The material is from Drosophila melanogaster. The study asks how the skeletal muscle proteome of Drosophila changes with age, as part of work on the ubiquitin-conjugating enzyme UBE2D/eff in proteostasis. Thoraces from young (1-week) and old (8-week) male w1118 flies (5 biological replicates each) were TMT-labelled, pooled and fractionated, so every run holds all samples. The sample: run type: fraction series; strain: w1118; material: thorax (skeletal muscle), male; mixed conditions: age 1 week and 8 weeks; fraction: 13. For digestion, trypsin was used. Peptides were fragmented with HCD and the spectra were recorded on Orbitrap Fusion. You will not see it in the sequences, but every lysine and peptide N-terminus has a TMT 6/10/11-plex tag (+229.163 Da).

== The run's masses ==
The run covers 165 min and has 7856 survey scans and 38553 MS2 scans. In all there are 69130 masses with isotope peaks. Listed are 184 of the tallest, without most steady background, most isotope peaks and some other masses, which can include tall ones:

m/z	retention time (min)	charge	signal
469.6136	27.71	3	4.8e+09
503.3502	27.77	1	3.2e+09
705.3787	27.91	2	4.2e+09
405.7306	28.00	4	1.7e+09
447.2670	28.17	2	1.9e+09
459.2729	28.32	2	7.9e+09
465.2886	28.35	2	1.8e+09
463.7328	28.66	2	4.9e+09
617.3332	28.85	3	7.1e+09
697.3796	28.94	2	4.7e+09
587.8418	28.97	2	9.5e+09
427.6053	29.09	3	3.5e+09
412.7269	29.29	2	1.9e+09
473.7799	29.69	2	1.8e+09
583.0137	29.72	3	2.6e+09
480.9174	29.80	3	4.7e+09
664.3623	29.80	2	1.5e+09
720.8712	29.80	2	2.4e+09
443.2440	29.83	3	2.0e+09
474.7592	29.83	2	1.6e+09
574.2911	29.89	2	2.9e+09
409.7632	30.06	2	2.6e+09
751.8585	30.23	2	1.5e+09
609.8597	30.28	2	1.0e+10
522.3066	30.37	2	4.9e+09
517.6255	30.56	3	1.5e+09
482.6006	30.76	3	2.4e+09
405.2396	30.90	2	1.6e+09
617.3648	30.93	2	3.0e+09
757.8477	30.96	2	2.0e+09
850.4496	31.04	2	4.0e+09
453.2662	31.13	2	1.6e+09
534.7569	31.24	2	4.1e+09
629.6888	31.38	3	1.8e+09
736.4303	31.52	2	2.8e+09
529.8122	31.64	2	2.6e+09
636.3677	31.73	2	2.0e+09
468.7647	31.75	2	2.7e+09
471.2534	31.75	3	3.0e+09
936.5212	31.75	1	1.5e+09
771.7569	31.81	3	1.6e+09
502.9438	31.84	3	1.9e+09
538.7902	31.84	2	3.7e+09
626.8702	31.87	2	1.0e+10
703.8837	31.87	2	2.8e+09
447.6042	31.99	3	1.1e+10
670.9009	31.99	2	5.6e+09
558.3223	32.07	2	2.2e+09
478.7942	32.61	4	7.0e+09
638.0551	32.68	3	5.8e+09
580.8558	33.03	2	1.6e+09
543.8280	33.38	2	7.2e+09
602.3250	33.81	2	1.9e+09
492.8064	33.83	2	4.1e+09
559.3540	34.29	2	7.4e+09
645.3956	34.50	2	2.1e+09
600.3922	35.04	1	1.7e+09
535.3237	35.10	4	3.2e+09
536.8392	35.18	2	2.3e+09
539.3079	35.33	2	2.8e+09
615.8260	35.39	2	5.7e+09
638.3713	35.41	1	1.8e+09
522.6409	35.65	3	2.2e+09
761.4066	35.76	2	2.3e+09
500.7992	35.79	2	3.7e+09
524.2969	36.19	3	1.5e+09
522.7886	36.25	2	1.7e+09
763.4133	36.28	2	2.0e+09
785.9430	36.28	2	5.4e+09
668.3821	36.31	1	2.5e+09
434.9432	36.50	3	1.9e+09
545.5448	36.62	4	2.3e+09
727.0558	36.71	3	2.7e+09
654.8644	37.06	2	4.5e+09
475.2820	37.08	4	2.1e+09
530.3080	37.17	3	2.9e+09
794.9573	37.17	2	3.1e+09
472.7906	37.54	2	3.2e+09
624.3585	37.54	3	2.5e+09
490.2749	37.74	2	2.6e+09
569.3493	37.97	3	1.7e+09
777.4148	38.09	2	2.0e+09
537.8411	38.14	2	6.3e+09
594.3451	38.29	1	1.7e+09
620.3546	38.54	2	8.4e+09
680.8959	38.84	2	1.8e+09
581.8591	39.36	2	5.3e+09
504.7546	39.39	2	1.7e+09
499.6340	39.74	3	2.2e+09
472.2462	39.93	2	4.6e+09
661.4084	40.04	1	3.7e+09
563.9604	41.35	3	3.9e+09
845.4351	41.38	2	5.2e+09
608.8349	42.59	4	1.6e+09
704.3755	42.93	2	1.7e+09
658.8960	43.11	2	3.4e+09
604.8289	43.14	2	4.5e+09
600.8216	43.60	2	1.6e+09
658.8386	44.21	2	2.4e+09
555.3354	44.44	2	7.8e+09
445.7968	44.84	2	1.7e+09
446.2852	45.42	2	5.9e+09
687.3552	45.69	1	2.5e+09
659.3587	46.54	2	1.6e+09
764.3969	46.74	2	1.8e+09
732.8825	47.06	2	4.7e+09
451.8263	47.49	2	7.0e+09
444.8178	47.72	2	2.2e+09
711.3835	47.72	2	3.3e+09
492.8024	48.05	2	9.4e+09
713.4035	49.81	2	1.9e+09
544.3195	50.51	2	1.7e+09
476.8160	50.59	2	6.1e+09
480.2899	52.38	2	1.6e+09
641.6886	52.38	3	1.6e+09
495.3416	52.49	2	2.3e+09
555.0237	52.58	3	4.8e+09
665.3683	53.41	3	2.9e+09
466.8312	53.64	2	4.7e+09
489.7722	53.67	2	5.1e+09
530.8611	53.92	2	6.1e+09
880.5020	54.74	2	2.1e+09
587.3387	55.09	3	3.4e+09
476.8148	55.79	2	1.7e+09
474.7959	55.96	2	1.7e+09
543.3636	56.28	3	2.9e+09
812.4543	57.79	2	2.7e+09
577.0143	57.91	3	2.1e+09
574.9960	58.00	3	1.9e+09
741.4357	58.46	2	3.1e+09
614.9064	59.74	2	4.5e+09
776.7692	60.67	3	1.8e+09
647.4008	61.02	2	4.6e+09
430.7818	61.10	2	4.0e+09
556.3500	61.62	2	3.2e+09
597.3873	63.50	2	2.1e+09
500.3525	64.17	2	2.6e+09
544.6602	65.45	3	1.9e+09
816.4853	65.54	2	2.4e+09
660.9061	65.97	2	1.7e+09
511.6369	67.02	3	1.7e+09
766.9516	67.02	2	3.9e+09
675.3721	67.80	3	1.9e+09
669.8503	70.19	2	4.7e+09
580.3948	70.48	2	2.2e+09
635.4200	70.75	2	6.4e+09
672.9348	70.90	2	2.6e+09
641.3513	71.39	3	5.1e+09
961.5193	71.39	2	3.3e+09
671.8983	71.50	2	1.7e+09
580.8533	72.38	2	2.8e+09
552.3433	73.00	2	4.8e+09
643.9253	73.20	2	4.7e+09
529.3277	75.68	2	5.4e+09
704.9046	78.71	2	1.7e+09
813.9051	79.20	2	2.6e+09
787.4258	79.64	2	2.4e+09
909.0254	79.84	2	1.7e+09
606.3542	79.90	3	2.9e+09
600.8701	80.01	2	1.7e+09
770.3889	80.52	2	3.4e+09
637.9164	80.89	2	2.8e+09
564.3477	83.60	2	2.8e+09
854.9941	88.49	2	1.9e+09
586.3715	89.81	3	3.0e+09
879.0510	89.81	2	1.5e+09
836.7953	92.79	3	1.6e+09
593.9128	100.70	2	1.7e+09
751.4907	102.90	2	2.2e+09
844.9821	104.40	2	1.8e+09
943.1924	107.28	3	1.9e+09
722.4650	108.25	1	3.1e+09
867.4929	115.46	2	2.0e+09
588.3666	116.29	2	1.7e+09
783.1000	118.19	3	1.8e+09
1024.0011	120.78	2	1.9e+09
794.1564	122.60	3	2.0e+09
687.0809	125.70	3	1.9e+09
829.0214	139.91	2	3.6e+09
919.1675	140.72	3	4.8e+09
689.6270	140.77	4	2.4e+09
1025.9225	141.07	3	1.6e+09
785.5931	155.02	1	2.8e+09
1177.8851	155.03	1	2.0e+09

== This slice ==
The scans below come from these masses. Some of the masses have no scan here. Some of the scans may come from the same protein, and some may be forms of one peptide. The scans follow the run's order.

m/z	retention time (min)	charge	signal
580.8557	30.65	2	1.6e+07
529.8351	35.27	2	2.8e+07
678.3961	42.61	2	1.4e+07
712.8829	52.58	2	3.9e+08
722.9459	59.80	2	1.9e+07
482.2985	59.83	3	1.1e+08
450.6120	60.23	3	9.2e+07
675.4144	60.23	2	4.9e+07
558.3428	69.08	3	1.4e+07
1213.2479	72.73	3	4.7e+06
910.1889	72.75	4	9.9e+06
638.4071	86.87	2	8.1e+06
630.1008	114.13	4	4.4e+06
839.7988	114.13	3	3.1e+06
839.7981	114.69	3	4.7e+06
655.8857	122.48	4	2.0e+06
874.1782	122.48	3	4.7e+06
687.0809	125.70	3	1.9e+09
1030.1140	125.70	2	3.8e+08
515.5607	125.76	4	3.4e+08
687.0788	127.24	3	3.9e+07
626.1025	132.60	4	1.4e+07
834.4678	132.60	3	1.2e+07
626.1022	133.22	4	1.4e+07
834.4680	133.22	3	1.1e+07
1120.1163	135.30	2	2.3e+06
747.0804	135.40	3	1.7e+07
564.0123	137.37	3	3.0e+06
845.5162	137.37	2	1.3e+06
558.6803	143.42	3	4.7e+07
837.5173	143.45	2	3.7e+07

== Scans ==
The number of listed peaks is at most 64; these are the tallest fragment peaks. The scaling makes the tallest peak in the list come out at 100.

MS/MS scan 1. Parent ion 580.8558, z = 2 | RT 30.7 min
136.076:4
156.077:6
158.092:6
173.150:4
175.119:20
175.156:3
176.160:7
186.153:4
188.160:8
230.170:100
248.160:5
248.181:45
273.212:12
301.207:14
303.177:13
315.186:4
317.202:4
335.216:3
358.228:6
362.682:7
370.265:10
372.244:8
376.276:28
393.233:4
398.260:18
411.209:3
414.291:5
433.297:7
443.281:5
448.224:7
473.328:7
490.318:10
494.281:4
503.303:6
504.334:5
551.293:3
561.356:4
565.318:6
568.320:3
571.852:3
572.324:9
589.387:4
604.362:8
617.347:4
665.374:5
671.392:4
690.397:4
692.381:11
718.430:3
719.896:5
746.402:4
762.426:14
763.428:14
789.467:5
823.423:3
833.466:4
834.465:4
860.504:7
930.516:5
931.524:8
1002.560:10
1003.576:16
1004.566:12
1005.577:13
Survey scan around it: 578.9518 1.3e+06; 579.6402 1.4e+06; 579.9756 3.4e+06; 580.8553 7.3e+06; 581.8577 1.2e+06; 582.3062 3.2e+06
Peak annotations: 376.276 (y1 +K), 490.318 (y2 +N), 589.387 (y3 +V), 718.430 (y4 +E), 789.467 (y5 +A), 860.504 (y6 +A), 301.207 (b1 +A), 372.244 (b2 +A), 443.281 (b3 +A), 572.324 (b4 +E), 671.392 (b5 +V), 273.212 (a1), 571.852 (p-H2O++), 230.170 (intact tag)
Suggested sequence: AAAEVNK
Match probability: 0.99

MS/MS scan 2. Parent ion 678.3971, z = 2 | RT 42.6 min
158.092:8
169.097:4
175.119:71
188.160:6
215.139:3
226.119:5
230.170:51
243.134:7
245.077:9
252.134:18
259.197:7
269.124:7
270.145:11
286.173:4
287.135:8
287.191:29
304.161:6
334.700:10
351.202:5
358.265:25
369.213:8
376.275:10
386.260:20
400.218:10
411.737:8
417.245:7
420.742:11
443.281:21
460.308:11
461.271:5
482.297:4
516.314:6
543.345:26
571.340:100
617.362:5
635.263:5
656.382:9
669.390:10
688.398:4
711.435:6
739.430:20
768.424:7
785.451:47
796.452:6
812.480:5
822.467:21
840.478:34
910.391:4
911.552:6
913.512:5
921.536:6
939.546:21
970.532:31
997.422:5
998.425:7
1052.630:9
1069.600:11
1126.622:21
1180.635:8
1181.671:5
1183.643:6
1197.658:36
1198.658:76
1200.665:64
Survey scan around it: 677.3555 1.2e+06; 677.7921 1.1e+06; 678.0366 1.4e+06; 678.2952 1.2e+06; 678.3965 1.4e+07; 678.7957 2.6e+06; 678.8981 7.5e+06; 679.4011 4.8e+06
Peak annotations: 175.119 (y1 +R), 304.161 (y2 +E), 417.245 (y3 +L), 516.314 (y4 +V), 617.362 (y5 +T), 688.398 (y6 +A), 785.451 (y7 +P), 913.512 (y8 +Q), 970.532 (y9 +G), 1069.600 (y10 +V), 287.191 (b1 +G), 386.260 (b2 +V), 443.281 (b3 +G), 571.340 (b4 +Q), 739.430 (b6 +PA), 840.478 (b7 +T), 939.546 (b8 +V), 1052.630 (b9 +L), 1181.671 (b10 +E), 158.092 (y1-NH3), 287.135 (y2-NH3), 400.218 (y3-NH3), 768.424 (y7-NH3), 822.467 (b7-H2O), 921.536 (b8-H2O), 259.197 (a1), 358.265 (a2), 543.345 (a4), 711.435 (a6), 812.480 (a7), 911.552 (a8), 669.390 (p-H2O++), 169.097 (internal-PA), 215.139 (internal-LE-CO), 226.119 (internal-QP), 243.134 (internal-LE), 252.134 (internal-PAT-H2O), 270.145 (internal-PAT), 369.213 (internal-PATV), 482.297 (internal-PATVL), 230.170 (intact tag)
Suggested sequence: GVGQPATVLER
Match probability: 0.99

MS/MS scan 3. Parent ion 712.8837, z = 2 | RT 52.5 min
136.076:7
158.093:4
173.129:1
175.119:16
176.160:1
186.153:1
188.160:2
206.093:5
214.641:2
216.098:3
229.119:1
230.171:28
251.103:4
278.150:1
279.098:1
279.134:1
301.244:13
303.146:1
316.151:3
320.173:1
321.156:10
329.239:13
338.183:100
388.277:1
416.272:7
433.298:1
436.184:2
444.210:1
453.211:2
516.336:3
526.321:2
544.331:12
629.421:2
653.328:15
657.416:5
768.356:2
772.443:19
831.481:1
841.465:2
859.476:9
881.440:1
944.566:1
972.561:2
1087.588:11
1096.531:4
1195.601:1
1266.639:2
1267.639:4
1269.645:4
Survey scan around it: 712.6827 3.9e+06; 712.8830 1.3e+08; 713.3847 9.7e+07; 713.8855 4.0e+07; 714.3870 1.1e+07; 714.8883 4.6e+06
Peak annotations: 175.119 (y1 +R), 338.183 (y2 +Y), 453.211 (y3 +D), 653.328 (y5 +SI), 768.356 (y6 +D), 881.440 (y7 +L), 1096.531 (y9 +SQ), 329.239 (b1 +V), 416.272 (b2 +S), 544.331 (b3 +Q), 657.416 (b4 +L), 772.443 (b5 +D), 859.476 (b6 +S), 972.561 (b7 +I), 1087.588 (b8 +D), 158.093 (y1-NH3), 320.173 (y2-H2O), 321.156 (y2-NH3), 436.184 (y3-NH3), 526.321 (b3-H2O), 841.465 (b6-H2O), 301.244 (a1), 388.277 (a2), 516.336 (a3), 629.421 (a4), 831.481 (a6), 944.566 (a7), 216.098 (internal-SQ), 229.119 (internal-LD), 251.103 (internal-DY-CO), 279.098 (internal-DY), 316.151 (internal-LDS), 444.210 (internal-SQLD), 136.076 (immonium Y), 230.171 (intact tag)
Suggested sequence: VSQLDSIDYR
Match probability: 0.99

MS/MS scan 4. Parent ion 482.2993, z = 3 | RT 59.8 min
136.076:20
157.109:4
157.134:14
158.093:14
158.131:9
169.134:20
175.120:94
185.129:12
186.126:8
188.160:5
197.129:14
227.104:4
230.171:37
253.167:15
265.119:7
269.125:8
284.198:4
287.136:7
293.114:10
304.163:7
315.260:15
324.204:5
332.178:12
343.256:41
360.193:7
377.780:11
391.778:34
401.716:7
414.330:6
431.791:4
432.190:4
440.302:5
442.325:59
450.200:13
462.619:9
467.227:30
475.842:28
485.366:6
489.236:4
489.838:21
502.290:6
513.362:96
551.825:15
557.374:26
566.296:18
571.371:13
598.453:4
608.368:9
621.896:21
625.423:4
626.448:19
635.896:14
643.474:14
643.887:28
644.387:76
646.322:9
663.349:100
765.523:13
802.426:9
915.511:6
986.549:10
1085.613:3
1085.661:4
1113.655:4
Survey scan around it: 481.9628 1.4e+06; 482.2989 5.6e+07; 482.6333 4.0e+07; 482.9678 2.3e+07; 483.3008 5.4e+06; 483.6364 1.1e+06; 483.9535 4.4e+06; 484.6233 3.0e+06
Peak annotations: 175.120 (y1 +R), 304.163 (y2 +E), 467.227 (y3 +Y), 566.296 (y4 +V), 663.349 (y5 +P), 332.178 (y5++), 502.290 (y8++ +ALR), 551.825 (y9++ +V), 343.256 (b1 +L), 442.325 (b2 +V), 513.362 (b3 +A), 626.448 (b4 +L), 391.778 (b5++ +R), 440.302 (b6++ +P), 489.838 (b7++ +V), 571.371 (b8++ +Y), 635.896 (b9++ +E), 157.109 (y1-H2O), 158.093 (y1-NH3), 287.136 (y2-NH3), 450.200 (y3-NH3), 646.322 (y5-NH3), 802.426 (y6-NH3), 401.716 (y6-NH3++), 915.511 (y7-NH3), 986.549 (y8-NH3), 1085.613 (y9-NH3), 765.523 (b5-NH3), 431.791 (b6-NH3++), 315.260 (a1), 414.330 (a2), 485.366 (a3), 598.453 (a4), 157.134 (internal-AL-CO), 169.134 (internal-PV-CO), 185.129 (internal-AL), 197.129 (internal-PV), 265.119 (internal-YE-CO), 284.198 (internal-VAL), 293.114 (internal-YE), 360.193 (internal-PVY), 489.236 (internal-PVYE), 136.076 (immonium Y), 230.171 (intact tag)
Suggested sequence: LVALRPVYER
Match probability: 0.99

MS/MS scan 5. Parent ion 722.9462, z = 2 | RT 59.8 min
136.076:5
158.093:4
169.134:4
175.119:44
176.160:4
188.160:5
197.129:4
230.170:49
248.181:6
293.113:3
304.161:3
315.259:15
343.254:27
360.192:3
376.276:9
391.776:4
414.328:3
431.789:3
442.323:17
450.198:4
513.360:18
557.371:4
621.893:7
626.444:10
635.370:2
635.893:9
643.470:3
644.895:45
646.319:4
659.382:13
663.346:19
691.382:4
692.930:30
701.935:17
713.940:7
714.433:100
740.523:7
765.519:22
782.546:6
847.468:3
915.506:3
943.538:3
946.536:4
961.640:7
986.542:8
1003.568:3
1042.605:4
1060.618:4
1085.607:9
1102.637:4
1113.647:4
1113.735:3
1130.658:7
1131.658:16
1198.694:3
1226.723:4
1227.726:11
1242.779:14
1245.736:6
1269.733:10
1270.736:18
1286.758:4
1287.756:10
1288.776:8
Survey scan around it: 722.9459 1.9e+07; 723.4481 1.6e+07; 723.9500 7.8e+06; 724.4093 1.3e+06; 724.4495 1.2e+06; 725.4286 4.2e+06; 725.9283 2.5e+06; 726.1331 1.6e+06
The same neutral mass as scan 4, at another charge and at about the same time. The peaks in common include that scan's b2, b3, b4, b5++, b9++, y1, y2 and y5.
Peak annotations: 175.119 (y1 +R), 304.161 (y2 +E), 663.346 (y5 +PVY), 1003.568 (y8 +ALR), 1102.637 (y9 +V), 343.254 (b1 +L), 442.323 (b2 +V), 513.360 (b3 +A), 626.444 (b4 +L), 782.546 (b5 +R), 391.776 (b5++), 635.893 (b9++), 158.093 (y1-NH3), 450.198 (y3-NH3), 646.319 (y5-NH3), 915.506 (y7-NH3), 986.542 (y8-NH3), 1085.607 (y9-NH3), 765.519 (b5-NH3), 431.789 (b6-NH3++), 961.640 (b7-NH3), 315.259 (a1), 414.328 (a2), 713.940 (p-H2O++), 714.433 (p-NH3++), 169.134 (internal-PV-CO), 197.129 (internal-PV), 293.113 (internal-YE), 360.192 (internal-PVY), 136.076 (immonium Y), 230.170 (intact tag)
Suggested sequence: LVALRPVYER
Match probability: 0.99

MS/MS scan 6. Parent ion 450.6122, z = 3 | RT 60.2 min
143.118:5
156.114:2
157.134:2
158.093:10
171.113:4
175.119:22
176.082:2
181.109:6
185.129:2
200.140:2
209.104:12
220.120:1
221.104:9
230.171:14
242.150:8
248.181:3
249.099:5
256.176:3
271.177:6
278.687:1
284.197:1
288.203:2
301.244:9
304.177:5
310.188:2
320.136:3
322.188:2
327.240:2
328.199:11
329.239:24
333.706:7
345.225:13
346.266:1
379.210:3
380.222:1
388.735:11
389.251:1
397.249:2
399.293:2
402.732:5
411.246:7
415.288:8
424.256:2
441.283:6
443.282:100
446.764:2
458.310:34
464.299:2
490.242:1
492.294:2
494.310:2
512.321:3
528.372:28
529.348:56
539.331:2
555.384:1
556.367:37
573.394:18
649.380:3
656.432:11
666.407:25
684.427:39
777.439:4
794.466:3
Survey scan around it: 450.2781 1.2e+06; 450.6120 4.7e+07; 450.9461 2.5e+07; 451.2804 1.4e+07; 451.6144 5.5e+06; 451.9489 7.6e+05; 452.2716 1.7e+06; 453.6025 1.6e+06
Peak annotations: 175.119 (y1 +R), 288.203 (y2 +L), 345.225 (y3 +G), 458.310 (y4 +L), 529.348 (y5 +A), 666.407 (y6 +H), 333.706 (y6++), 794.466 (y7 +Q), 329.239 (b1 +V), 443.282 (b2 +N), 556.367 (b3 +L), 684.427 (b4 +Q), 411.246 (b5++ +H), 446.764 (b6++ +A), 158.093 (y1-NH3), 271.177 (y2-NH3), 328.199 (y3-NH3), 441.283 (y4-NH3), 512.321 (y5-NH3), 649.380 (y6-NH3), 777.439 (y7-NH3), 402.732 (b5-NH3++), 301.244 (a1), 415.288 (a2), 528.372 (a3), 656.432 (a4), 143.118 (internal-LG-CO), 157.134 (internal-AL-CO), 171.113 (internal-LG), 181.109 (internal-HA-CO), 185.129 (internal-AL), 209.104 (internal-HA), 242.150 (internal-LQ), 284.197 (internal-LGL), 322.188 (internal-HAL), 379.210 (internal-LQH), 230.171 (intact tag)
Suggested sequence: VNLQHALGLR
Match probability: 0.99

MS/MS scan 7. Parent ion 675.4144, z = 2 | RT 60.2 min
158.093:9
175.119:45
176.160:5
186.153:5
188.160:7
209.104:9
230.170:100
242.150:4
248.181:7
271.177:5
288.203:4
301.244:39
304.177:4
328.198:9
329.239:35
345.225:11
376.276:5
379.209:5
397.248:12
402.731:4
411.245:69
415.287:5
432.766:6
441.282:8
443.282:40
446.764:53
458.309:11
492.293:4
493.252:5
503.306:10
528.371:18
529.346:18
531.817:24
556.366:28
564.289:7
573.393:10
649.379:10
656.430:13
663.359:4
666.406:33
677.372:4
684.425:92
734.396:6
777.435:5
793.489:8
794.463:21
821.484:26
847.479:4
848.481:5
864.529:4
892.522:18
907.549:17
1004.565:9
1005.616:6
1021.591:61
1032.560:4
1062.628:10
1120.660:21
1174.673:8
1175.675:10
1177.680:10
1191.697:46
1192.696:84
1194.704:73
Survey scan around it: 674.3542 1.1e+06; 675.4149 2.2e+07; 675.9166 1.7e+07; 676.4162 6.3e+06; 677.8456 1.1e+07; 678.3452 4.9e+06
The same neutral mass as scan 6, at another charge and at about the same time. The peaks in common include scan 6's b6++, y1, y2, y3, y4, y5, y6 and y7.
Peak annotations: 175.119 (y1 +R), 288.203 (y2 +L), 345.225 (y3 +G), 458.309 (y4 +L), 529.346 (y5 +A), 666.406 (y6 +H), 794.463 (y7 +Q), 907.549 (y8 +L), 1021.591 (y9 +N), 329.239 (b1 +V), 443.282 (b2 +N), 556.366 (b3 +L), 684.425 (b4 +Q), 821.484 (b5 +H), 411.245 (b5++), 892.522 (b6 +A), 446.764 (b6++), 503.306 (b7++ +L), 1062.628 (b8 +G), 531.817 (b8++), 158.093 (y1-NH3), 271.177 (y2-NH3), 328.198 (y3-NH3), 441.282 (y4-NH3), 649.379 (y6-NH3), 777.435 (y7-NH3), 1004.565 (y9-NH3), 402.731 (b5-NH3++), 301.244 (a1), 415.287 (a2), 528.371 (a3), 656.430 (a4), 793.489 (a5), 864.529 (a6), 209.104 (internal-HA), 242.150 (internal-LQ), 379.209 (internal-LQH), 493.252 (internal-NLQH), 230.170 (intact tag)
Suggested sequence: VNLQHALGLR
Match probability: 0.99

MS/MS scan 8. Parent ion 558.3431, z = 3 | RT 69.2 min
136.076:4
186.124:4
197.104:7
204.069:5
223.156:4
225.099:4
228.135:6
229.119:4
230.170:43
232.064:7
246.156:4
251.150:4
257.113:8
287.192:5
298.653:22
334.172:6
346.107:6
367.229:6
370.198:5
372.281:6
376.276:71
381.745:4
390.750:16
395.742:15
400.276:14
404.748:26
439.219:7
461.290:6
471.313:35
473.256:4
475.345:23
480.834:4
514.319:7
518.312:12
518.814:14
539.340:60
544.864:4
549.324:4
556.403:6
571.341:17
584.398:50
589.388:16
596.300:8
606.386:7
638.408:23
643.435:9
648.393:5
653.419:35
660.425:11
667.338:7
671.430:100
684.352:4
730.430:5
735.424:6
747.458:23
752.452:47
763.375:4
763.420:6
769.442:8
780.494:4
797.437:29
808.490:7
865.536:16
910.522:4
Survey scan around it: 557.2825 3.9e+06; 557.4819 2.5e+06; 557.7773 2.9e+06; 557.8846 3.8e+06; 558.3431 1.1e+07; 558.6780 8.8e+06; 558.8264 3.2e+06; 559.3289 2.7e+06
Peak annotations: 376.276 (y1 +K), 539.340 (y2 +Y), 638.408 (y3 +V), 752.452 (y4 +N), 865.536 (y5 +L), 287.192 (b1 +G), 400.276 (b2 +I), 471.313 (b3 +A), 584.398 (b4 +L), 671.430 (b5 +S), 808.490 (b6 +H), 404.748 (b6++), 461.290 (b7++ +L), 518.312 (b8++ +N), 735.424 (y4-NH3), 653.419 (b5-H2O), 395.742 (b6-H2O++), 372.281 (a2), 556.403 (a4), 643.435 (a5), 780.494 (a6), 197.104 (internal-SH-CO), 223.156 (internal-HL-CO), 225.099 (internal-SH), 228.135 (internal-LN), 251.150 (internal-HL), 136.076 (immonium Y), 230.170 (intact tag), 518.814 (b8++ M+1)
Suggested sequence: GIALSHLNVYK
Match probability: 0.99
Likely interfering peptide: ENPNLIPSAFDAR, 3+, precursor 558.30. Ions: 246.156 (y2), 473.256 (b2), 684.352 (b4), 763.375 (y7), 797.437 (b5), 910.522 (b6)

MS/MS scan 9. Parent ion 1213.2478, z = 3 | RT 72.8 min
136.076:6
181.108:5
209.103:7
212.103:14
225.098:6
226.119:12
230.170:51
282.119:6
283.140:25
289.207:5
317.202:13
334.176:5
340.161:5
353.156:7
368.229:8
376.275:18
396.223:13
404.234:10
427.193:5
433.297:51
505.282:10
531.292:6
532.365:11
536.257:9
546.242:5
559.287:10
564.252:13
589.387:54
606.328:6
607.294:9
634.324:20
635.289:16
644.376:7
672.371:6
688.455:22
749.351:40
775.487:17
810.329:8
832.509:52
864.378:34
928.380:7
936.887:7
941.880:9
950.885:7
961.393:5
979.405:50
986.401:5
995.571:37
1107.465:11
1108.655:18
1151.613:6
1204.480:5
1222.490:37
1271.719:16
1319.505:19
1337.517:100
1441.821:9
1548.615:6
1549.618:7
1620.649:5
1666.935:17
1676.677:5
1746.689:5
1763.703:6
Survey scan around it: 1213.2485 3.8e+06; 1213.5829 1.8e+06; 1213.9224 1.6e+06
Peak annotations: 376.275 (y1 +K), 433.297 (y2 +G), 532.365 (y3 +V), 589.387 (y4 +G), 688.455 (y5 +V), 775.487 (y6 +S), 832.509 (y7 +G), 995.571 (y8 +Y), 1108.655 (y9 +L), 1271.719 (y10 +Y), 1441.821 (y12 +GL), 1666.935 (y14 +PQ), 317.202 (b1 +S), 404.234 (b2 +S), 505.282 (b3 +T), 634.324 (b4 +E), 749.351 (b5 +D), 864.378 (b6 +D), 979.405 (b7 +D), 1107.465 (b8 +Q), 1222.490 (b9 +D), 1337.517 (b10 +D), 1548.615 (b12 +PN), 1676.677 (b14 +AG), 1763.703 (b15 +S), 950.885 (b16++ +H), 986.401 (b17++ +A), 961.393 (b7-H2O), 1204.480 (b9-H2O), 1319.505 (b10-H2O), 1746.689 (b15-NH3), 941.880 (b16-H2O++), 289.207 (a1), 606.328 (a4), 181.108 (internal-HA-CO), 209.103 (internal-HA), 212.103 (internal-PN), 225.098 (internal-SH), 226.119 (internal-PQ), 282.119 (internal-GSH), 283.140 (internal-PNA), 334.176 (internal-GLY), 340.161 (internal-PNAG), 353.156 (internal-AGSH), 396.223 (internal-PQGL), 427.193 (internal-PNAGS), 559.287 (internal-PQGLY), 564.252 (internal-PNAGSH), 672.371 (internal-PQGLYL), 136.076 (immonium Y), 230.170 (intact tag), 1549.618 (b12 M+1)
Suggested sequence: SSTEDDDQDDPNAGSHAPQGLYLYGSVGVGK
Match probability: 0.99

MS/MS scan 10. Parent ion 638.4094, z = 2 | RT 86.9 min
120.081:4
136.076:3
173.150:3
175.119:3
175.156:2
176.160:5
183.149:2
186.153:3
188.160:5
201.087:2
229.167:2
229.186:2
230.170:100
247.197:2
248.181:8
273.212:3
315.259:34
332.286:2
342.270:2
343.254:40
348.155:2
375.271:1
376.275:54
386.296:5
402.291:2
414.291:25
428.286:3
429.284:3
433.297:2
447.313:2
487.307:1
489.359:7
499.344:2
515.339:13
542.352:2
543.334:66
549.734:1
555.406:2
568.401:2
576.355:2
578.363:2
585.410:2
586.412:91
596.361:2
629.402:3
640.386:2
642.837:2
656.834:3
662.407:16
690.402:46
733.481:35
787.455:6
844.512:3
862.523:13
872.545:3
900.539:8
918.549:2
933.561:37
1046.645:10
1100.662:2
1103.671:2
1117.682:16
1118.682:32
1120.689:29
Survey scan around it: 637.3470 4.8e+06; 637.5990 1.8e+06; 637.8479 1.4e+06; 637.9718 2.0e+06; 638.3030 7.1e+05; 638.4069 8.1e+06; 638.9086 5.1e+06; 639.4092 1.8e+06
Peak annotations: 376.275 (y1 +K), 489.359 (y2 +L), 586.412 (y3 +P), 933.561 (y6 +M[Oxidation]TV), 343.254 (b1 +I), 690.402 (b4 +M[Oxidation]TV), 787.455 (b5 +P), 900.539 (b6 +L), 568.401 (y3-H2O), 315.259 (a1), 662.407 (a4), 872.545 (a6), 629.402 (p-H2O++), 348.155 (internal-M[Oxidation]TV), 230.170 (intact tag)
Suggested sequence: IM[Oxidation]TVPLK
Match probability: 0.85

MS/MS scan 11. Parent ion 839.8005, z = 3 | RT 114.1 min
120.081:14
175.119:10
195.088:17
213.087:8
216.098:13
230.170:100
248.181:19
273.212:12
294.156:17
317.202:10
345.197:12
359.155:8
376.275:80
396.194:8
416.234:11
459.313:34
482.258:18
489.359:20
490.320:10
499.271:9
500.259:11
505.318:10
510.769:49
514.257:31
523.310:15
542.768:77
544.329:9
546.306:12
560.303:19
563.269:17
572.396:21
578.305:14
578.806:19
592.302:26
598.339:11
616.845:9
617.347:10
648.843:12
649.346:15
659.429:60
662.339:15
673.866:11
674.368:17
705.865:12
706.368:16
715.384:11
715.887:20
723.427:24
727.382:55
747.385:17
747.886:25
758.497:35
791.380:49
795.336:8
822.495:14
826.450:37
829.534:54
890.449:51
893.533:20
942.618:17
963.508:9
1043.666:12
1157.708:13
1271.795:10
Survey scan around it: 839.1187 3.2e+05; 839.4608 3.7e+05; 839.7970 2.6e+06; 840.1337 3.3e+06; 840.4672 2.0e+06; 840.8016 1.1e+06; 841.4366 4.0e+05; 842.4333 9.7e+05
Peak annotations: 376.275 (y1 +K), 523.310 (y2 +M[Oxidation]), 723.427 (y4 +SL), 822.495 (y5 +V), 893.533 (y6 +A), 345.197 (b1 +D), 416.234 (b2 +A), 563.269 (b3 +M[Oxidation]), 662.339 (b4 +V), 791.380 (b5 +E), 890.449 (b6 +V), 514.257 (b7++ +H), 542.768 (b8++ +G), 592.302 (b9++ +V), 648.843 (b10++ +L), 705.865 (b11++ +N), 459.313 (y2-CH4SO), 572.396 (y3-CH4SO), 659.429 (y4-CH4SO), 758.497 (y5-CH4SO), 829.534 (y6-CH4SO), 942.618 (y7-CH4SO), 1043.666 (y8-CH4SO), 1157.708 (y9-CH4SO), 499.271 (b3-CH4SO), 598.339 (b4-CH4SO), 727.382 (b5-CH4SO), 826.450 (b6-CH4SO), 963.508 (b7-CH4SO), 747.385 (b12-H2O++), 317.202 (a1), 294.156 (internal-VHG), 230.170 (intact tag), 649.346 (b10++ M+1), 706.368 (b11++ M+1), 747.886 (b12-H2O++ M+1)
Suggested sequence: DAM[Oxidation]VEVHGVLNTIAVSLM[Oxidation]K
Match probability: 0.99

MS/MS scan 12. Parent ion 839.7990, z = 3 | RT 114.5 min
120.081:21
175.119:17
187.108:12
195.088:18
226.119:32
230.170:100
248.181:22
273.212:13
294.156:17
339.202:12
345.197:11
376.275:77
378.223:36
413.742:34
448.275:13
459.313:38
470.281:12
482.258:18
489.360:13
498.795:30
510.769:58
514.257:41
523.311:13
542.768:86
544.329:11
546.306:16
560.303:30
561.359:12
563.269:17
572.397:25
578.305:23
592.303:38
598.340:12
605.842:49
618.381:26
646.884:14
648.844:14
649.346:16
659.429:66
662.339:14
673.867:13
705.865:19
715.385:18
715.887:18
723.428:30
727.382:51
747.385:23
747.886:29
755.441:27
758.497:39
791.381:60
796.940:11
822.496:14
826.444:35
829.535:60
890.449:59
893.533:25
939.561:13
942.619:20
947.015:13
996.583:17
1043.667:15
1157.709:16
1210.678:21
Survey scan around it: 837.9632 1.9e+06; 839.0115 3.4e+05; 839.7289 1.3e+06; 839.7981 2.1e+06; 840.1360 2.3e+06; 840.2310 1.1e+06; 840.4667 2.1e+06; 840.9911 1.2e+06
Same precursor as scan 11 and at about the same time. Shared peaks include that scan's b9++, b10++, b11++, y1, y2, y4, y5 and y6.
Peak annotations: 376.275 (y1 +K), 523.311 (y2 +M[Oxidation]), 723.428 (y4 +SL), 822.496 (y5 +V), 893.533 (y6 +A), 345.197 (b1 +D), 563.269 (b3 +AM[Oxidation]), 662.339 (b4 +V), 791.381 (b5 +E), 890.449 (b6 +V), 514.257 (b7++ +H), 542.768 (b8++ +G), 592.303 (b9++ +V), 648.844 (b10++ +L), 705.865 (b11++ +N), 459.313 (y2-CH4SO), 572.397 (y3-CH4SO), 618.381 (y3-H2O), 659.429 (y4-CH4SO), 758.497 (y5-CH4SO), 829.535 (y6-CH4SO), 942.619 (y7-CH4SO), 1043.667 (y8-CH4SO), 1157.709 (y9-CH4SO), 598.340 (b4-CH4SO), 727.382 (b5-CH4SO), 747.385 (b12-H2O++), 294.156 (internal-VHG), 230.170 (intact tag), 649.346 (b10++ M+1), 747.886 (b12-H2O++ M+1)
Suggested sequence: DAM[Oxidation]VEVHGVLNTIAVSLM[Oxidation]K
Match probability: 0.99

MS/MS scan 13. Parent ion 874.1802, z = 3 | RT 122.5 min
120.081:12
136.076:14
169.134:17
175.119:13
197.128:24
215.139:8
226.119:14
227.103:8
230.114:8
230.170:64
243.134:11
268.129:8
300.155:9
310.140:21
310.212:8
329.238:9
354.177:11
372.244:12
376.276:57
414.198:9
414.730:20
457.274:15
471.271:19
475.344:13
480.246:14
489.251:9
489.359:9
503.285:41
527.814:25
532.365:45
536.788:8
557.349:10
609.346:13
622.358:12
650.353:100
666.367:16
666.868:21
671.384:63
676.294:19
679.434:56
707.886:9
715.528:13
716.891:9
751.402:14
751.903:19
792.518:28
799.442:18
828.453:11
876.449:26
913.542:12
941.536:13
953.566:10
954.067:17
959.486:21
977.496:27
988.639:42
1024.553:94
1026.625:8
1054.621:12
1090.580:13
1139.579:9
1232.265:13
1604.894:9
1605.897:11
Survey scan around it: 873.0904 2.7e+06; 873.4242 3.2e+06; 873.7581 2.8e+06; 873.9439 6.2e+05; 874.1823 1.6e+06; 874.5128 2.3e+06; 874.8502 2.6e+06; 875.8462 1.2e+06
Peak annotations: 376.276 (y1 +K), 475.344 (y2 +V), 532.365 (y3 +G), 679.434 (y4 +F), 792.518 (y5 +I), 988.639 (y7 +PV), 954.067 (y15++), 828.453 (b5), 414.730 (b5++), 941.536 (b6 +I), 471.271 (b6++), 1054.621 (b7 +I), 527.814 (b7++), 609.346 (b8++ +Y), 666.367 (b9++ +N), 716.891 (b10++ +T), 707.886 (b10-H2O++), 751.402 (b11-H2O++), 913.542 (a6), 1026.625 (a7), 310.212 (internal-LPV), 120.081 (immonium F), 136.076 (immonium Y), 230.170 (intact tag), 666.868 (b9++ M+1), 751.903 (b11-H2O++ M+1)
Suggested sequence: RDNVNIIYNTSLPVIFGVK
Match probability: 0.99

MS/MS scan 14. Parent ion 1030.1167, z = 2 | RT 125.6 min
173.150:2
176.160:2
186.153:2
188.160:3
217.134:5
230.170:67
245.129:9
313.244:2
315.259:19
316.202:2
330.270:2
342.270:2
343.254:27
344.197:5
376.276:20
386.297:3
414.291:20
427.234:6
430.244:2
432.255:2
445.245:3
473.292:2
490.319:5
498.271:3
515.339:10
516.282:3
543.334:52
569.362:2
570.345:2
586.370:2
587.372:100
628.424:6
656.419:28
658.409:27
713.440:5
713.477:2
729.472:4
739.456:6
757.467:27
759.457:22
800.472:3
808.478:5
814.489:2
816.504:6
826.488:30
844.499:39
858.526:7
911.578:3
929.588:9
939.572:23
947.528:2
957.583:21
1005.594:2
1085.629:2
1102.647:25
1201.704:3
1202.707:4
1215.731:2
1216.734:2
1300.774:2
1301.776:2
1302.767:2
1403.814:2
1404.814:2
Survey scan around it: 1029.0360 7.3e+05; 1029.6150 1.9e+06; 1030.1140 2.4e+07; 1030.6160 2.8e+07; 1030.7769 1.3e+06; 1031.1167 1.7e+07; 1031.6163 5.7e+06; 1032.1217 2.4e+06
Peak annotations: 376.276 (y1 +K), 490.319 (y2 +N), 587.372 (y3 +P), 658.409 (y4 +A), 759.457 (y5 +T), 858.526 (y6 +V), 1005.594 (y7 +F), 1102.647 (y8 +P), 1215.731 (y9 +L), 1302.767 (y10 +S), 1403.814 (y11 +T), 343.254 (b1 +I), 414.291 (b2 +A), 543.334 (b3 +E), 656.419 (b4 +L), 757.467 (b5 +T), 844.499 (b6 +S), 957.583 (b7 +L), 1201.704 (b9 +PF), 1300.774 (b10 +V), 473.292 (y2-NH3), 569.362 (y3-H2O), 570.345 (y3-NH3), 1085.629 (y8-NH3), 739.456 (b5-H2O), 826.488 (b6-H2O), 939.572 (b7-H2O), 315.259 (a1), 386.297 (a2), 515.339 (a3), 628.424 (a4), 729.472 (a5), 816.504 (a6), 929.588 (a7), 217.134 (internal-PF-CO), 245.129 (internal-PF), 344.197 (internal-PFV), 445.245 (internal-SLPF), 516.282 (internal-PFVTA), 230.170 (intact tag), 1202.707 (b9 M+1), 1216.734 (y9 M+1), 1301.776 (b10 M+1), 1404.814 (y11 M+1)
Suggested sequence: IAELTSLPFVTAPNK
Match probability: 0.99

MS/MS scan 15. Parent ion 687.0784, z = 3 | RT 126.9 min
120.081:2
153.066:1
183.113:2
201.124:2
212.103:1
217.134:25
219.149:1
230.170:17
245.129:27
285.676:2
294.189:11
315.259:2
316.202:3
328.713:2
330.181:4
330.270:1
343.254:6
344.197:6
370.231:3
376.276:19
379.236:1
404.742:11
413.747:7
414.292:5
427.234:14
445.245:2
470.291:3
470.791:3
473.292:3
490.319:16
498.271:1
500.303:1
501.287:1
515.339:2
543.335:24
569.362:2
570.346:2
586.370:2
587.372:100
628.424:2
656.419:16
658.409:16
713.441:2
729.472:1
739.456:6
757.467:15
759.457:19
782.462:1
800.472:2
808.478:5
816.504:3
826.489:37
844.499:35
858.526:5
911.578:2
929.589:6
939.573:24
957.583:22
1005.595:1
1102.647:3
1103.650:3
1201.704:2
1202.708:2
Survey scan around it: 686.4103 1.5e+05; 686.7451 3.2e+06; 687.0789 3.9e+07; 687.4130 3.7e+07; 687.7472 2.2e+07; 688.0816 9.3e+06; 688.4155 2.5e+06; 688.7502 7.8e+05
Same neutral mass as scan 14, at another charge. Shared peaks include scan 14's y1, y2, y3, y4, y5, y6, y7 and y8.
Peak annotations: 376.276 (y1 +K), 490.319 (y2 +N), 587.372 (y3 +P), 294.189 (y3++), 658.409 (y4 +A), 759.457 (y5 +T), 858.526 (y6 +V), 1005.595 (y7 +F), 1102.647 (y8 +P), 343.254 (b1 +I), 414.292 (b2 +A), 543.335 (b3 +E), 656.419 (b4 +L), 757.467 (b5 +T), 844.499 (b6 +S), 957.583 (b7 +L), 1201.704 (b9 +PF), 473.292 (y2-NH3), 569.362 (y3-H2O), 570.346 (y3-NH3), 285.676 (y3-NH3++), 739.456 (b5-H2O), 826.489 (b6-H2O), 939.573 (b7-H2O), 315.259 (a1), 515.339 (a3), 628.424 (a4), 729.472 (a5), 816.504 (a6), 929.589 (a7), 183.113 (internal-SL-H2O), 201.124 (internal-SL), 212.103 (internal-PN), 217.134 (internal-PF-CO), 245.129 (internal-PF), 344.197 (internal-PFV), 445.245 (internal-SLPF), 120.081 (immonium F), 230.170 (intact tag), 1103.650 (y8 M+1), 1202.708 (b9 M+1)
Suggested sequence: IAELTSLPFVTAPNK
Match probability: 0.99

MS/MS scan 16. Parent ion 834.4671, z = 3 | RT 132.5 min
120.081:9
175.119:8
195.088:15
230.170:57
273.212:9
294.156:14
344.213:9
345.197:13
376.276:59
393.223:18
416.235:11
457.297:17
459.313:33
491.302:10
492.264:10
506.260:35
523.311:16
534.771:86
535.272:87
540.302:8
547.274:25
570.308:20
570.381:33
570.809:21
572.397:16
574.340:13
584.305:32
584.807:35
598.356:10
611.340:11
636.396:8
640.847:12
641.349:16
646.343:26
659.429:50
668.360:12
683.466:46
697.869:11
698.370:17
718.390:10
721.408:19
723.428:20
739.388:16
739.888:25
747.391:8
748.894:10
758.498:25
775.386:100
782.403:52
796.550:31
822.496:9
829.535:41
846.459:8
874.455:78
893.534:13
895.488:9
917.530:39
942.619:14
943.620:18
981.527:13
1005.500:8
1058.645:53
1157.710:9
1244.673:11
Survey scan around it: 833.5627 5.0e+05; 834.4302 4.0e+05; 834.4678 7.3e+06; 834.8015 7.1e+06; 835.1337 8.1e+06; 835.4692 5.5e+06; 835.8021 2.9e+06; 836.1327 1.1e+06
Against scan 12, the neutral mass is about 16.00 Da lighter. The peaks in common include scan 12's b1, y1, y2, y4, y5 and y6. Moved by the same mass, divided by the ion's charge: scan 12's b3 to 547.274, b4 to 646.343, b5 to 775.386, b6 to 874.455, b7++ to 506.260.
Peak annotations: 376.276 (y1 +K), 523.311 (y2 +M[Oxidation]), 636.396 (y3 +L), 723.428 (y4 +S), 822.496 (y5 +V), 893.534 (y6 +A), 345.197 (b1 +D), 416.235 (b2 +A), 547.274 (b3 +M), 646.343 (b4 +V), 775.386 (b5 +E), 874.455 (b6 +V), 506.260 (b7++ +H), 534.771 (b8++ +G), 584.305 (b9++ +V), 640.847 (b10++ +L), 697.869 (b11++ +N), 459.313 (y2-CH4SO), 572.397 (y3-CH4SO), 659.429 (y4-CH4SO), 758.498 (y5-CH4SO), 829.535 (y6-CH4SO), 942.619 (y7-CH4SO), 1157.710 (y9-CH4SO), 739.388 (b12-H2O++), 981.527 (b17-NH3++), 747.391 (a5), 846.459 (a6), 294.156 (internal-VHG), 393.223 (internal-VHGV), 230.170 (intact tag), 535.272 (b8++ M+1), 584.807 (b9++ M+1), 641.349 (b10++ M+1), 698.370 (b11++ M+1), 739.888 (b12-H2O++ M+1)
Suggested sequence: DAMVEVHGVLNTIAVSLM[Oxidation]K
Match probability: 0.99
Likely interfering peptide: NLLLLFDHPTEPVFM[Oxidation]DK, 3+, precursor 835.13. Ions: 457.297 (b2), 491.302 (y2), 570.381 (b3), 683.466 (b4), 796.550 (b5), 943.620 (b6), 1058.645 (b7)

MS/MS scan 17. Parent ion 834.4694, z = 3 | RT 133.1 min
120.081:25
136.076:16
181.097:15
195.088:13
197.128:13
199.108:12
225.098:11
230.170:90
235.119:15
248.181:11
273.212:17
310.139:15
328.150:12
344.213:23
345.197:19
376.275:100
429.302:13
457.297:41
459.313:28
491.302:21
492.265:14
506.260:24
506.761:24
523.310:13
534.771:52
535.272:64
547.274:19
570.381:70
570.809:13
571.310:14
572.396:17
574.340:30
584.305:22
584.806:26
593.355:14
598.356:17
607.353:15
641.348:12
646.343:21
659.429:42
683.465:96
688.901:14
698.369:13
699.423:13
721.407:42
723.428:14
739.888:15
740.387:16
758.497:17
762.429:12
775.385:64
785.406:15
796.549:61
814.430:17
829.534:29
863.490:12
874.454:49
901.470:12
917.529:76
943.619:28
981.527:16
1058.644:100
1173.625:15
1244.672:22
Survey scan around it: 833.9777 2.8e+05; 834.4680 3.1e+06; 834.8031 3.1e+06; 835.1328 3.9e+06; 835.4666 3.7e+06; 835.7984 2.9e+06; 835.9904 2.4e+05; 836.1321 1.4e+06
Same precursor as scan 16. Recurring here: that scan's b5, b6, b7++, b8++, b9++, y1, y2 and y4.
Peak annotations: 376.275 (y1 +K), 523.310 (y2 +M[Oxidation]), 723.428 (y4 +SL), 345.197 (b1 +D), 547.274 (b3 +AM), 646.343 (b4 +V), 775.385 (b5 +E), 874.454 (b6 +V), 506.260 (b7++ +H), 534.771 (b8++ +G), 584.305 (b9++ +V), 459.313 (y2-CH4SO), 572.396 (y3-CH4SO), 659.429 (y4-CH4SO), 758.497 (y5-CH4SO), 829.534 (y6-CH4SO), 981.527 (b17-NH3++), 230.170 (intact tag), 506.761 (b7++ M+1), 535.272 (b8++ M+1), 584.806 (b9++ M+1)
Suggested sequence: DAMVEVHGVLNTIAVSLM[Oxidation]K
Match probability: 0.99
Likely interfering peptide: NLLLLFDHPTEPVFM[Oxidation]DK, 3+, precursor 835.13. Ions: 457.297 (b2), 491.302 (y2), 570.381 (b3), 683.465 (b4), 785.406 (y4), 796.549 (b5), 943.619 (b6), 1058.644 (b7)

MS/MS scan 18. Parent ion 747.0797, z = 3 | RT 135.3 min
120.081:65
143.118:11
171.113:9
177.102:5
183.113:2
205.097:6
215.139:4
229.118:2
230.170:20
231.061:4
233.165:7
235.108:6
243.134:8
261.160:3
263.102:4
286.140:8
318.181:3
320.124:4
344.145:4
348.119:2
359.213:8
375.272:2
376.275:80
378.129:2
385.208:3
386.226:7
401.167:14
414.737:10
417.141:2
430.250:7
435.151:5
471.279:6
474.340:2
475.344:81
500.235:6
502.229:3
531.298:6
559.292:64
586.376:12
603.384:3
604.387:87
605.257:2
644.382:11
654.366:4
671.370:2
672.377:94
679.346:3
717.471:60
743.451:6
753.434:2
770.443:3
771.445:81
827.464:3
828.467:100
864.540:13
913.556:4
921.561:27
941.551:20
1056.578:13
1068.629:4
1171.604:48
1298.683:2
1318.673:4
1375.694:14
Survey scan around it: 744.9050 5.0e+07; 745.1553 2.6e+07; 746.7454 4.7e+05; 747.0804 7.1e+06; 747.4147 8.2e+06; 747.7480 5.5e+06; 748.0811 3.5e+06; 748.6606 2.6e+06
Peak annotations: 376.275 (y1 +K), 475.344 (y2 +V), 604.387 (y3 +E), 717.471 (y4 +L), 864.540 (y5 +F), 921.561 (y6 +G), 1068.629 (y7 +F), 1298.683 (y9 +DD), 359.213 (b1 +E), 430.250 (b2 +A), 559.292 (b3 +E), 672.377 (b4 +I), 771.445 (b5 +V), 828.467 (b6 +G), 941.551 (b7 +I), 1056.578 (b8 +D), 1171.604 (b9 +D), 1318.673 (b10 +F), 1375.694 (b11 +G), 586.376 (y3-H2O), 654.366 (b4-H2O), 753.434 (b5-H2O), 531.298 (a3), 644.382 (a4), 743.451 (a5), 913.556 (a7), 143.118 (internal-GI-CO), 171.113 (internal-GI), 177.102 (internal-FG-CO), 205.097 (internal-FG), 215.139 (internal-EI-CO), 229.118 (internal-ID), 231.061 (internal-DD), 233.165 (internal-FL-CO), 235.108 (internal-DF-CO), 243.134 (internal-EI), 261.160 (internal-FL), 263.102 (internal-DF), 286.140 (internal-GID), 318.181 (internal-GFL), 320.124 (internal-DFG), 344.145 (internal-IDD), 378.129 (internal-DDF), 385.208 (internal-VGID), 401.167 (internal-GIDD), 435.151 (internal-DDFG), 120.081 (immonium F), 230.170 (intact tag)
Suggested sequence: EAEIVGIDDFGFLEVK
Match probability: 0.99

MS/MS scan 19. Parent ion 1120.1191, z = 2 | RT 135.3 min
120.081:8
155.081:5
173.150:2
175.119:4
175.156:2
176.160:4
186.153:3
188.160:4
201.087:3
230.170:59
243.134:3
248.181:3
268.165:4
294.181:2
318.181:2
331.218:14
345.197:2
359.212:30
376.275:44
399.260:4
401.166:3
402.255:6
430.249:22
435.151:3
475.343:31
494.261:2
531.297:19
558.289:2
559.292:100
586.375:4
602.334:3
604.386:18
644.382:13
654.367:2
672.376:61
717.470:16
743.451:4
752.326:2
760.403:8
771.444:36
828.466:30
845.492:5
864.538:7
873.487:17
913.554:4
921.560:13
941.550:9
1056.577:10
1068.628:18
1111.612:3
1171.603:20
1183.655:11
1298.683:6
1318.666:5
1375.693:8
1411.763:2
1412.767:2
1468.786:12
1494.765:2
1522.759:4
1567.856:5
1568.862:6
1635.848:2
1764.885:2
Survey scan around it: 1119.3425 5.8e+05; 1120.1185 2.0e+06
The same neutral mass as scan 18, in a different charge state and at about the same time. Recurring here: scan 18's y1, y2, y3, y4, y5, y6, y7 and y9.
Peak annotations: 376.275 (y1 +K), 475.343 (y2 +V), 604.386 (y3 +E), 717.470 (y4 +L), 864.538 (y5 +F), 921.560 (y6 +G), 1068.628 (y7 +F), 1183.655 (y8 +D), 1298.683 (y9 +D), 1411.763 (y10 +I), 1468.786 (y11 +G), 1567.856 (y12 +V), 359.212 (b1 +E), 430.249 (b2 +A), 559.292 (b3 +E), 672.376 (b4 +I), 771.444 (b5 +V), 828.466 (b6 +G), 941.550 (b7 +I), 1056.577 (b8 +D), 1171.603 (b9 +D), 1318.666 (b10 +F), 1375.693 (b11 +G), 1522.759 (b12 +F), 1635.848 (b13 +L), 1764.885 (b14 +E), 586.375 (y3-H2O), 654.367 (b4-H2O), 331.218 (a1), 402.255 (a2), 531.297 (a3), 644.382 (a4), 743.451 (a5), 913.554 (a7), 1494.765 (a12), 1111.612 (p-NH3++), 201.087 (internal-AE), 243.134 (internal-EI), 318.181 (internal-GFL), 401.166 (internal-GIDD), 435.151 (internal-DDFG), 120.081 (immonium F), 230.170 (intact tag), 1412.767 (y10 M+1), 1568.862 (y12 M+1)
Suggested sequence: EAEIVGIDDFGFLEVK
Match probability: 0.99

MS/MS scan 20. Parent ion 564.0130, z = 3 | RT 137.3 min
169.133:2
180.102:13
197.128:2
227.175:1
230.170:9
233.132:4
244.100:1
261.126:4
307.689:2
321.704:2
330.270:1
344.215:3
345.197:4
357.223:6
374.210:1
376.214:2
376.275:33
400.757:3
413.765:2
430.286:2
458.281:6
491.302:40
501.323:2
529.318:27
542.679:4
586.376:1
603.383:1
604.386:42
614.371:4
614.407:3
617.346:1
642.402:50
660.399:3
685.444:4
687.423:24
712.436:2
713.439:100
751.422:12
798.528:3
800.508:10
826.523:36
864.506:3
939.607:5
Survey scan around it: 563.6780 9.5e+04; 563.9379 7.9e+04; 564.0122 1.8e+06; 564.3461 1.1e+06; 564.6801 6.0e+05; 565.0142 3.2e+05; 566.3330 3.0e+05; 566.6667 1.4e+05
Peak annotations: 376.275 (y1 +K), 491.302 (y2 +D), 604.386 (y3 +L), 751.422 (y4 +M[Oxidation]), 376.214 (y4++), 864.506 (y5 +L), 345.197 (b1 +D), 458.281 (b2 +L), 529.318 (b3 +A), 642.402 (b4 +L), 713.439 (b5 +A), 826.523 (b6 +I), 939.607 (b7 +L), 586.376 (y3-H2O), 687.423 (y4-CH4SO), 344.215 (y4-CH4SO++), 800.508 (y5-CH4SO), 430.286 (a2), 501.323 (a3), 614.407 (a4), 685.444 (a5), 798.528 (a6), 542.679 (p-CH4SO+++), 227.175 (internal-IL), 233.132 (internal-LM[Oxidation]-CO), 261.126 (internal-LM[Oxidation]), 374.210 (internal-ILM[Oxidation]), 230.170 (intact tag)
Suggested sequence: DLALAILM[Oxidation]LDK
Match probability: 0.99

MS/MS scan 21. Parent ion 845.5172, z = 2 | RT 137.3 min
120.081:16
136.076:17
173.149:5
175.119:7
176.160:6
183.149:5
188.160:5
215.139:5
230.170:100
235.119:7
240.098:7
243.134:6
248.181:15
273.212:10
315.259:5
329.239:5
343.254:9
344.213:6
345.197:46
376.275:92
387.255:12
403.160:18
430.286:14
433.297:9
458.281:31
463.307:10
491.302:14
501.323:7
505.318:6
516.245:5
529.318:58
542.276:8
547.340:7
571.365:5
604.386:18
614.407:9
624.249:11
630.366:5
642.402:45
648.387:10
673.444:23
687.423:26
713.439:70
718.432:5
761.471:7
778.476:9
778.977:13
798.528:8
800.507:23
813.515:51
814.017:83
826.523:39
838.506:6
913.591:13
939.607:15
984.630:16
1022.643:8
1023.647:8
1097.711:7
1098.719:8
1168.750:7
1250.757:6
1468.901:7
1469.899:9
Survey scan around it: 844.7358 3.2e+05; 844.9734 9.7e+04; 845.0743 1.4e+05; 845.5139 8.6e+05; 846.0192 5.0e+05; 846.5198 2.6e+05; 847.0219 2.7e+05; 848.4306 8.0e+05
Same neutral mass as scan 20, at another charge and at about the same time. The peaks in common include scan 20's b3, b4, b5, b6, b7, y1, y2 and y3.
Peak annotations: 376.275 (y1 +K), 491.302 (y2 +D), 604.386 (y3 +L), 345.197 (b1 +D), 458.281 (b2 +L), 529.318 (b3 +A), 642.402 (b4 +L), 713.439 (b5 +A), 826.523 (b6 +I), 939.607 (b7 +L), 687.423 (y4-CH4SO), 800.507 (y5-CH4SO), 913.591 (y6-CH4SO), 984.630 (y7-CH4SO), 1097.711 (y8-CH4SO), 1168.750 (y9-CH4SO), 1022.643 (b8-CH4SO), 1250.757 (b10-CH4SO), 430.286 (a2), 501.323 (a3), 614.407 (a4), 798.528 (a6), 813.515 (p-CH4SO++), 230.170 (intact tag), 814.017 (p-CH4SO++ M+1), 1023.647 (b8-CH4SO M+1), 1098.719 (y8-CH4SO M+1)
Suggested sequence: DLALAILM[Oxidation]LDK
Match probability: 0.99

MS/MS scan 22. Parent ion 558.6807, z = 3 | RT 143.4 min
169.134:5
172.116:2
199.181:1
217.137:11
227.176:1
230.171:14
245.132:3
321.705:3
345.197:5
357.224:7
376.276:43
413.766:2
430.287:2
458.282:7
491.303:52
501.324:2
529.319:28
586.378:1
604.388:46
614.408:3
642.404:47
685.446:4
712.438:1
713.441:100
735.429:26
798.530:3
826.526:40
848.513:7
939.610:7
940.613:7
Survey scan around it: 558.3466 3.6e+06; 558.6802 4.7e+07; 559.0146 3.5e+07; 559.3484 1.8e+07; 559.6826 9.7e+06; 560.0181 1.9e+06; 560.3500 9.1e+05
Against scan 20, this peptide measures about 16.00 Da lighter. Recurring here: scan 20's b3, b4, b5, b6, b7, y1, y2 and y3. Shifted by that mass: scan 20's y4 to 735.429, y5 to 848.513.
Peak annotations: 376.276 (y1 +K), 491.303 (y2 +D), 604.388 (y3 +L), 735.429 (y4 +M), 848.513 (y5 +L), 345.197 (b1 +D), 458.282 (b2 +L), 529.319 (b3 +A), 642.404 (b4 +L), 713.441 (b5 +A), 826.526 (b6 +I), 939.610 (b7 +L), 586.378 (y3-H2O), 430.287 (a2), 501.324 (a3), 614.408 (a4), 685.446 (a5), 798.530 (a6), 199.181 (internal-IL-CO), 217.137 (internal-LM-CO), 227.176 (internal-IL), 245.132 (internal-LM), 230.171 (intact tag), 940.613 (b7 M+1)
Suggested sequence: DLALAILMLDK
Match probability: 0.99

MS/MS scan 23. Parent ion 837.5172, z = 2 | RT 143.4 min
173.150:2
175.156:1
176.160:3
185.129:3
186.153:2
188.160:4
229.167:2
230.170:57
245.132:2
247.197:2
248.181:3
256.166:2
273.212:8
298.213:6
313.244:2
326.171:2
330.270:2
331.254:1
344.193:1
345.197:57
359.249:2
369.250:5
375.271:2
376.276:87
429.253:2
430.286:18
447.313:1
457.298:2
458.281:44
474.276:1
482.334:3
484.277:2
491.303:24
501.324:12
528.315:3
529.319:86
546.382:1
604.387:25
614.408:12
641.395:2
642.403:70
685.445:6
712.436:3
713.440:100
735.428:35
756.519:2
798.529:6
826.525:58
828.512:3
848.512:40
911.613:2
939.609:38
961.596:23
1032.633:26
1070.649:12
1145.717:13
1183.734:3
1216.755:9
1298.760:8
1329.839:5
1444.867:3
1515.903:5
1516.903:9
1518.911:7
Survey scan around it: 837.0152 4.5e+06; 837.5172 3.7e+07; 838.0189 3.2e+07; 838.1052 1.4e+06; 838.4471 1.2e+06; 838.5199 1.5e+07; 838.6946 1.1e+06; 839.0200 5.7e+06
Same neutral mass as scan 22, at another charge and at about the same time. The peaks in common include that scan's b5, b6, b7, y1, y2, y3, y4 and y5.
Peak annotations: 376.276 (y1 +K), 491.303 (y2 +D), 604.387 (y3 +L), 735.428 (y4 +M), 848.512 (y5 +L), 961.596 (y6 +I), 1032.633 (y7 +A), 1145.717 (y8 +L), 1216.755 (y9 +A), 1329.839 (y10 +L), 345.197 (b1 +D), 458.281 (b2 +L), 529.319 (b3 +A), 642.403 (b4 +L), 713.440 (b5 +A), 826.525 (b6 +I), 939.609 (b7 +L), 1070.649 (b8 +M), 1183.734 (b9 +L), 1298.760 (b10 +D), 359.249 (y1-NH3), 474.276 (y2-NH3), 430.286 (a2), 501.324 (a3), 614.408 (a4), 685.445 (a5), 798.529 (a6), 911.613 (a7), 828.512 (p-H2O++), 185.129 (internal-LA), 245.132 (internal-LM), 256.166 (internal-ALA), 298.213 (internal-LAL), 369.250 (internal-LALA), 429.253 (internal-AILM), 230.170 (intact tag)
Suggested sequence: DLALAILMLDK
Match probability: 0.99

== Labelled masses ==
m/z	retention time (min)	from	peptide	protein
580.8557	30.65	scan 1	AAAEVNK	Fum1
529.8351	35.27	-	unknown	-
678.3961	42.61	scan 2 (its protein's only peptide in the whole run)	GVGQPATVLER	LD16826p (Q7K264) (rests on one peptide)
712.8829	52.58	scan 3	VSQLDSIDYR	LD23856p (Q7K4T8)
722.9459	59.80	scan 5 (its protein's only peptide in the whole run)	LVALRPVYER	mat (rests on one peptide)
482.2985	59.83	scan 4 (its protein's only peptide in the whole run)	LVALRPVYER	mat (rests on one peptide)
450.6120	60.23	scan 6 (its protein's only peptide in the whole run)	VNLQHALGLR	fax (rests on one peptide)
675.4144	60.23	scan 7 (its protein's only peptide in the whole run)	VNLQHALGLR	fax (rests on one peptide)
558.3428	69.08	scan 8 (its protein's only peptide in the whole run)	GIALSHLNVYK	Mal-A3 (rests on one peptide)
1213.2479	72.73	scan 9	SSTEDDDQDDPNAGSHAPQGLYLYGSVGVGK	LD23856p (Q7K4T8)
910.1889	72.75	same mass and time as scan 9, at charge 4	SSTEDDDQDDPNAGSHAPQGLYLYGSVGVGK	LD23856p (Q7K4T8)
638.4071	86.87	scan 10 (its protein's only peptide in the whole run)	IM[Oxidation]TVPLK	LD08826p (Q7JW07) (rests on one peptide)
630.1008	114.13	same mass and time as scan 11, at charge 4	DAM[Oxidation]VEVHGVLNTIAVSLM[Oxidation]K	Fum1
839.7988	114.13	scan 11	DAM[Oxidation]VEVHGVLNTIAVSLM[Oxidation]K	Fum1
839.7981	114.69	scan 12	DAM[Oxidation]VEVHGVLNTIAVSLM[Oxidation]K	Fum1
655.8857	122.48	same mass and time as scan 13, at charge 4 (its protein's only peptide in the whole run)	RDNVNIIYNTSLPVIFGVK	Sqor (rests on one peptide)
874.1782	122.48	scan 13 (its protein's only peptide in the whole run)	RDNVNIIYNTSLPVIFGVK	Sqor (rests on one peptide)
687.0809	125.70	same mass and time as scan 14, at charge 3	IAELTSLPFVTAPNK	Fum1
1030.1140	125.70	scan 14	IAELTSLPFVTAPNK	Fum1
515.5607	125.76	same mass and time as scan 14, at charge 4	IAELTSLPFVTAPNK	Fum1
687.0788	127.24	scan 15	IAELTSLPFVTAPNK	Fum1
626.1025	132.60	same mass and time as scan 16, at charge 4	DAMVEVHGVLNTIAVSLM[Oxidation]K	Fum1
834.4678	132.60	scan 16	DAMVEVHGVLNTIAVSLM[Oxidation]K	Fum1
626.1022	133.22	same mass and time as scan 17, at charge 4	DAMVEVHGVLNTIAVSLM[Oxidation]K	Fum1
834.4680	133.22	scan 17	DAMVEVHGVLNTIAVSLM[Oxidation]K	Fum1
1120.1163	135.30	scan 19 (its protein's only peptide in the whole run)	EAEIVGIDDFGFLEVK	Hcs (rests on one peptide)
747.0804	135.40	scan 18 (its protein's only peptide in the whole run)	EAEIVGIDDFGFLEVK	Hcs (rests on one peptide)
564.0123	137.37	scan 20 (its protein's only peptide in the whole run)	DLALAILM[Oxidation]LDK	FI02079p (D3DMH6) (rests on one peptide)
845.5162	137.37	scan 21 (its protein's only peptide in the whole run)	DLALAILM[Oxidation]LDK	FI02079p (D3DMH6) (rests on one peptide)
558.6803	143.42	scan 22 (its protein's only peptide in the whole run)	DLALAILMLDK	FI02079p (D3DMH6) (rests on one peptide)
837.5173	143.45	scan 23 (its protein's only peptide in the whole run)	DLALAILMLDK	FI02079p (D3DMH6) (rests on one peptide)

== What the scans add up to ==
- Scans 1, 11, 12, 14, 15, 16 and 17: 3 peptides of fumarate hydratase (Fum1, Q8SXM1). These scans cover residues 86-92, 282-296 and 304-322 of its 495 residues.
- Scans 3 and 9: 2 peptides of LD23856p (FBgn 33734, Q7K4T8). These scans cover residues 90-120 and 256-265 of its 458 residues.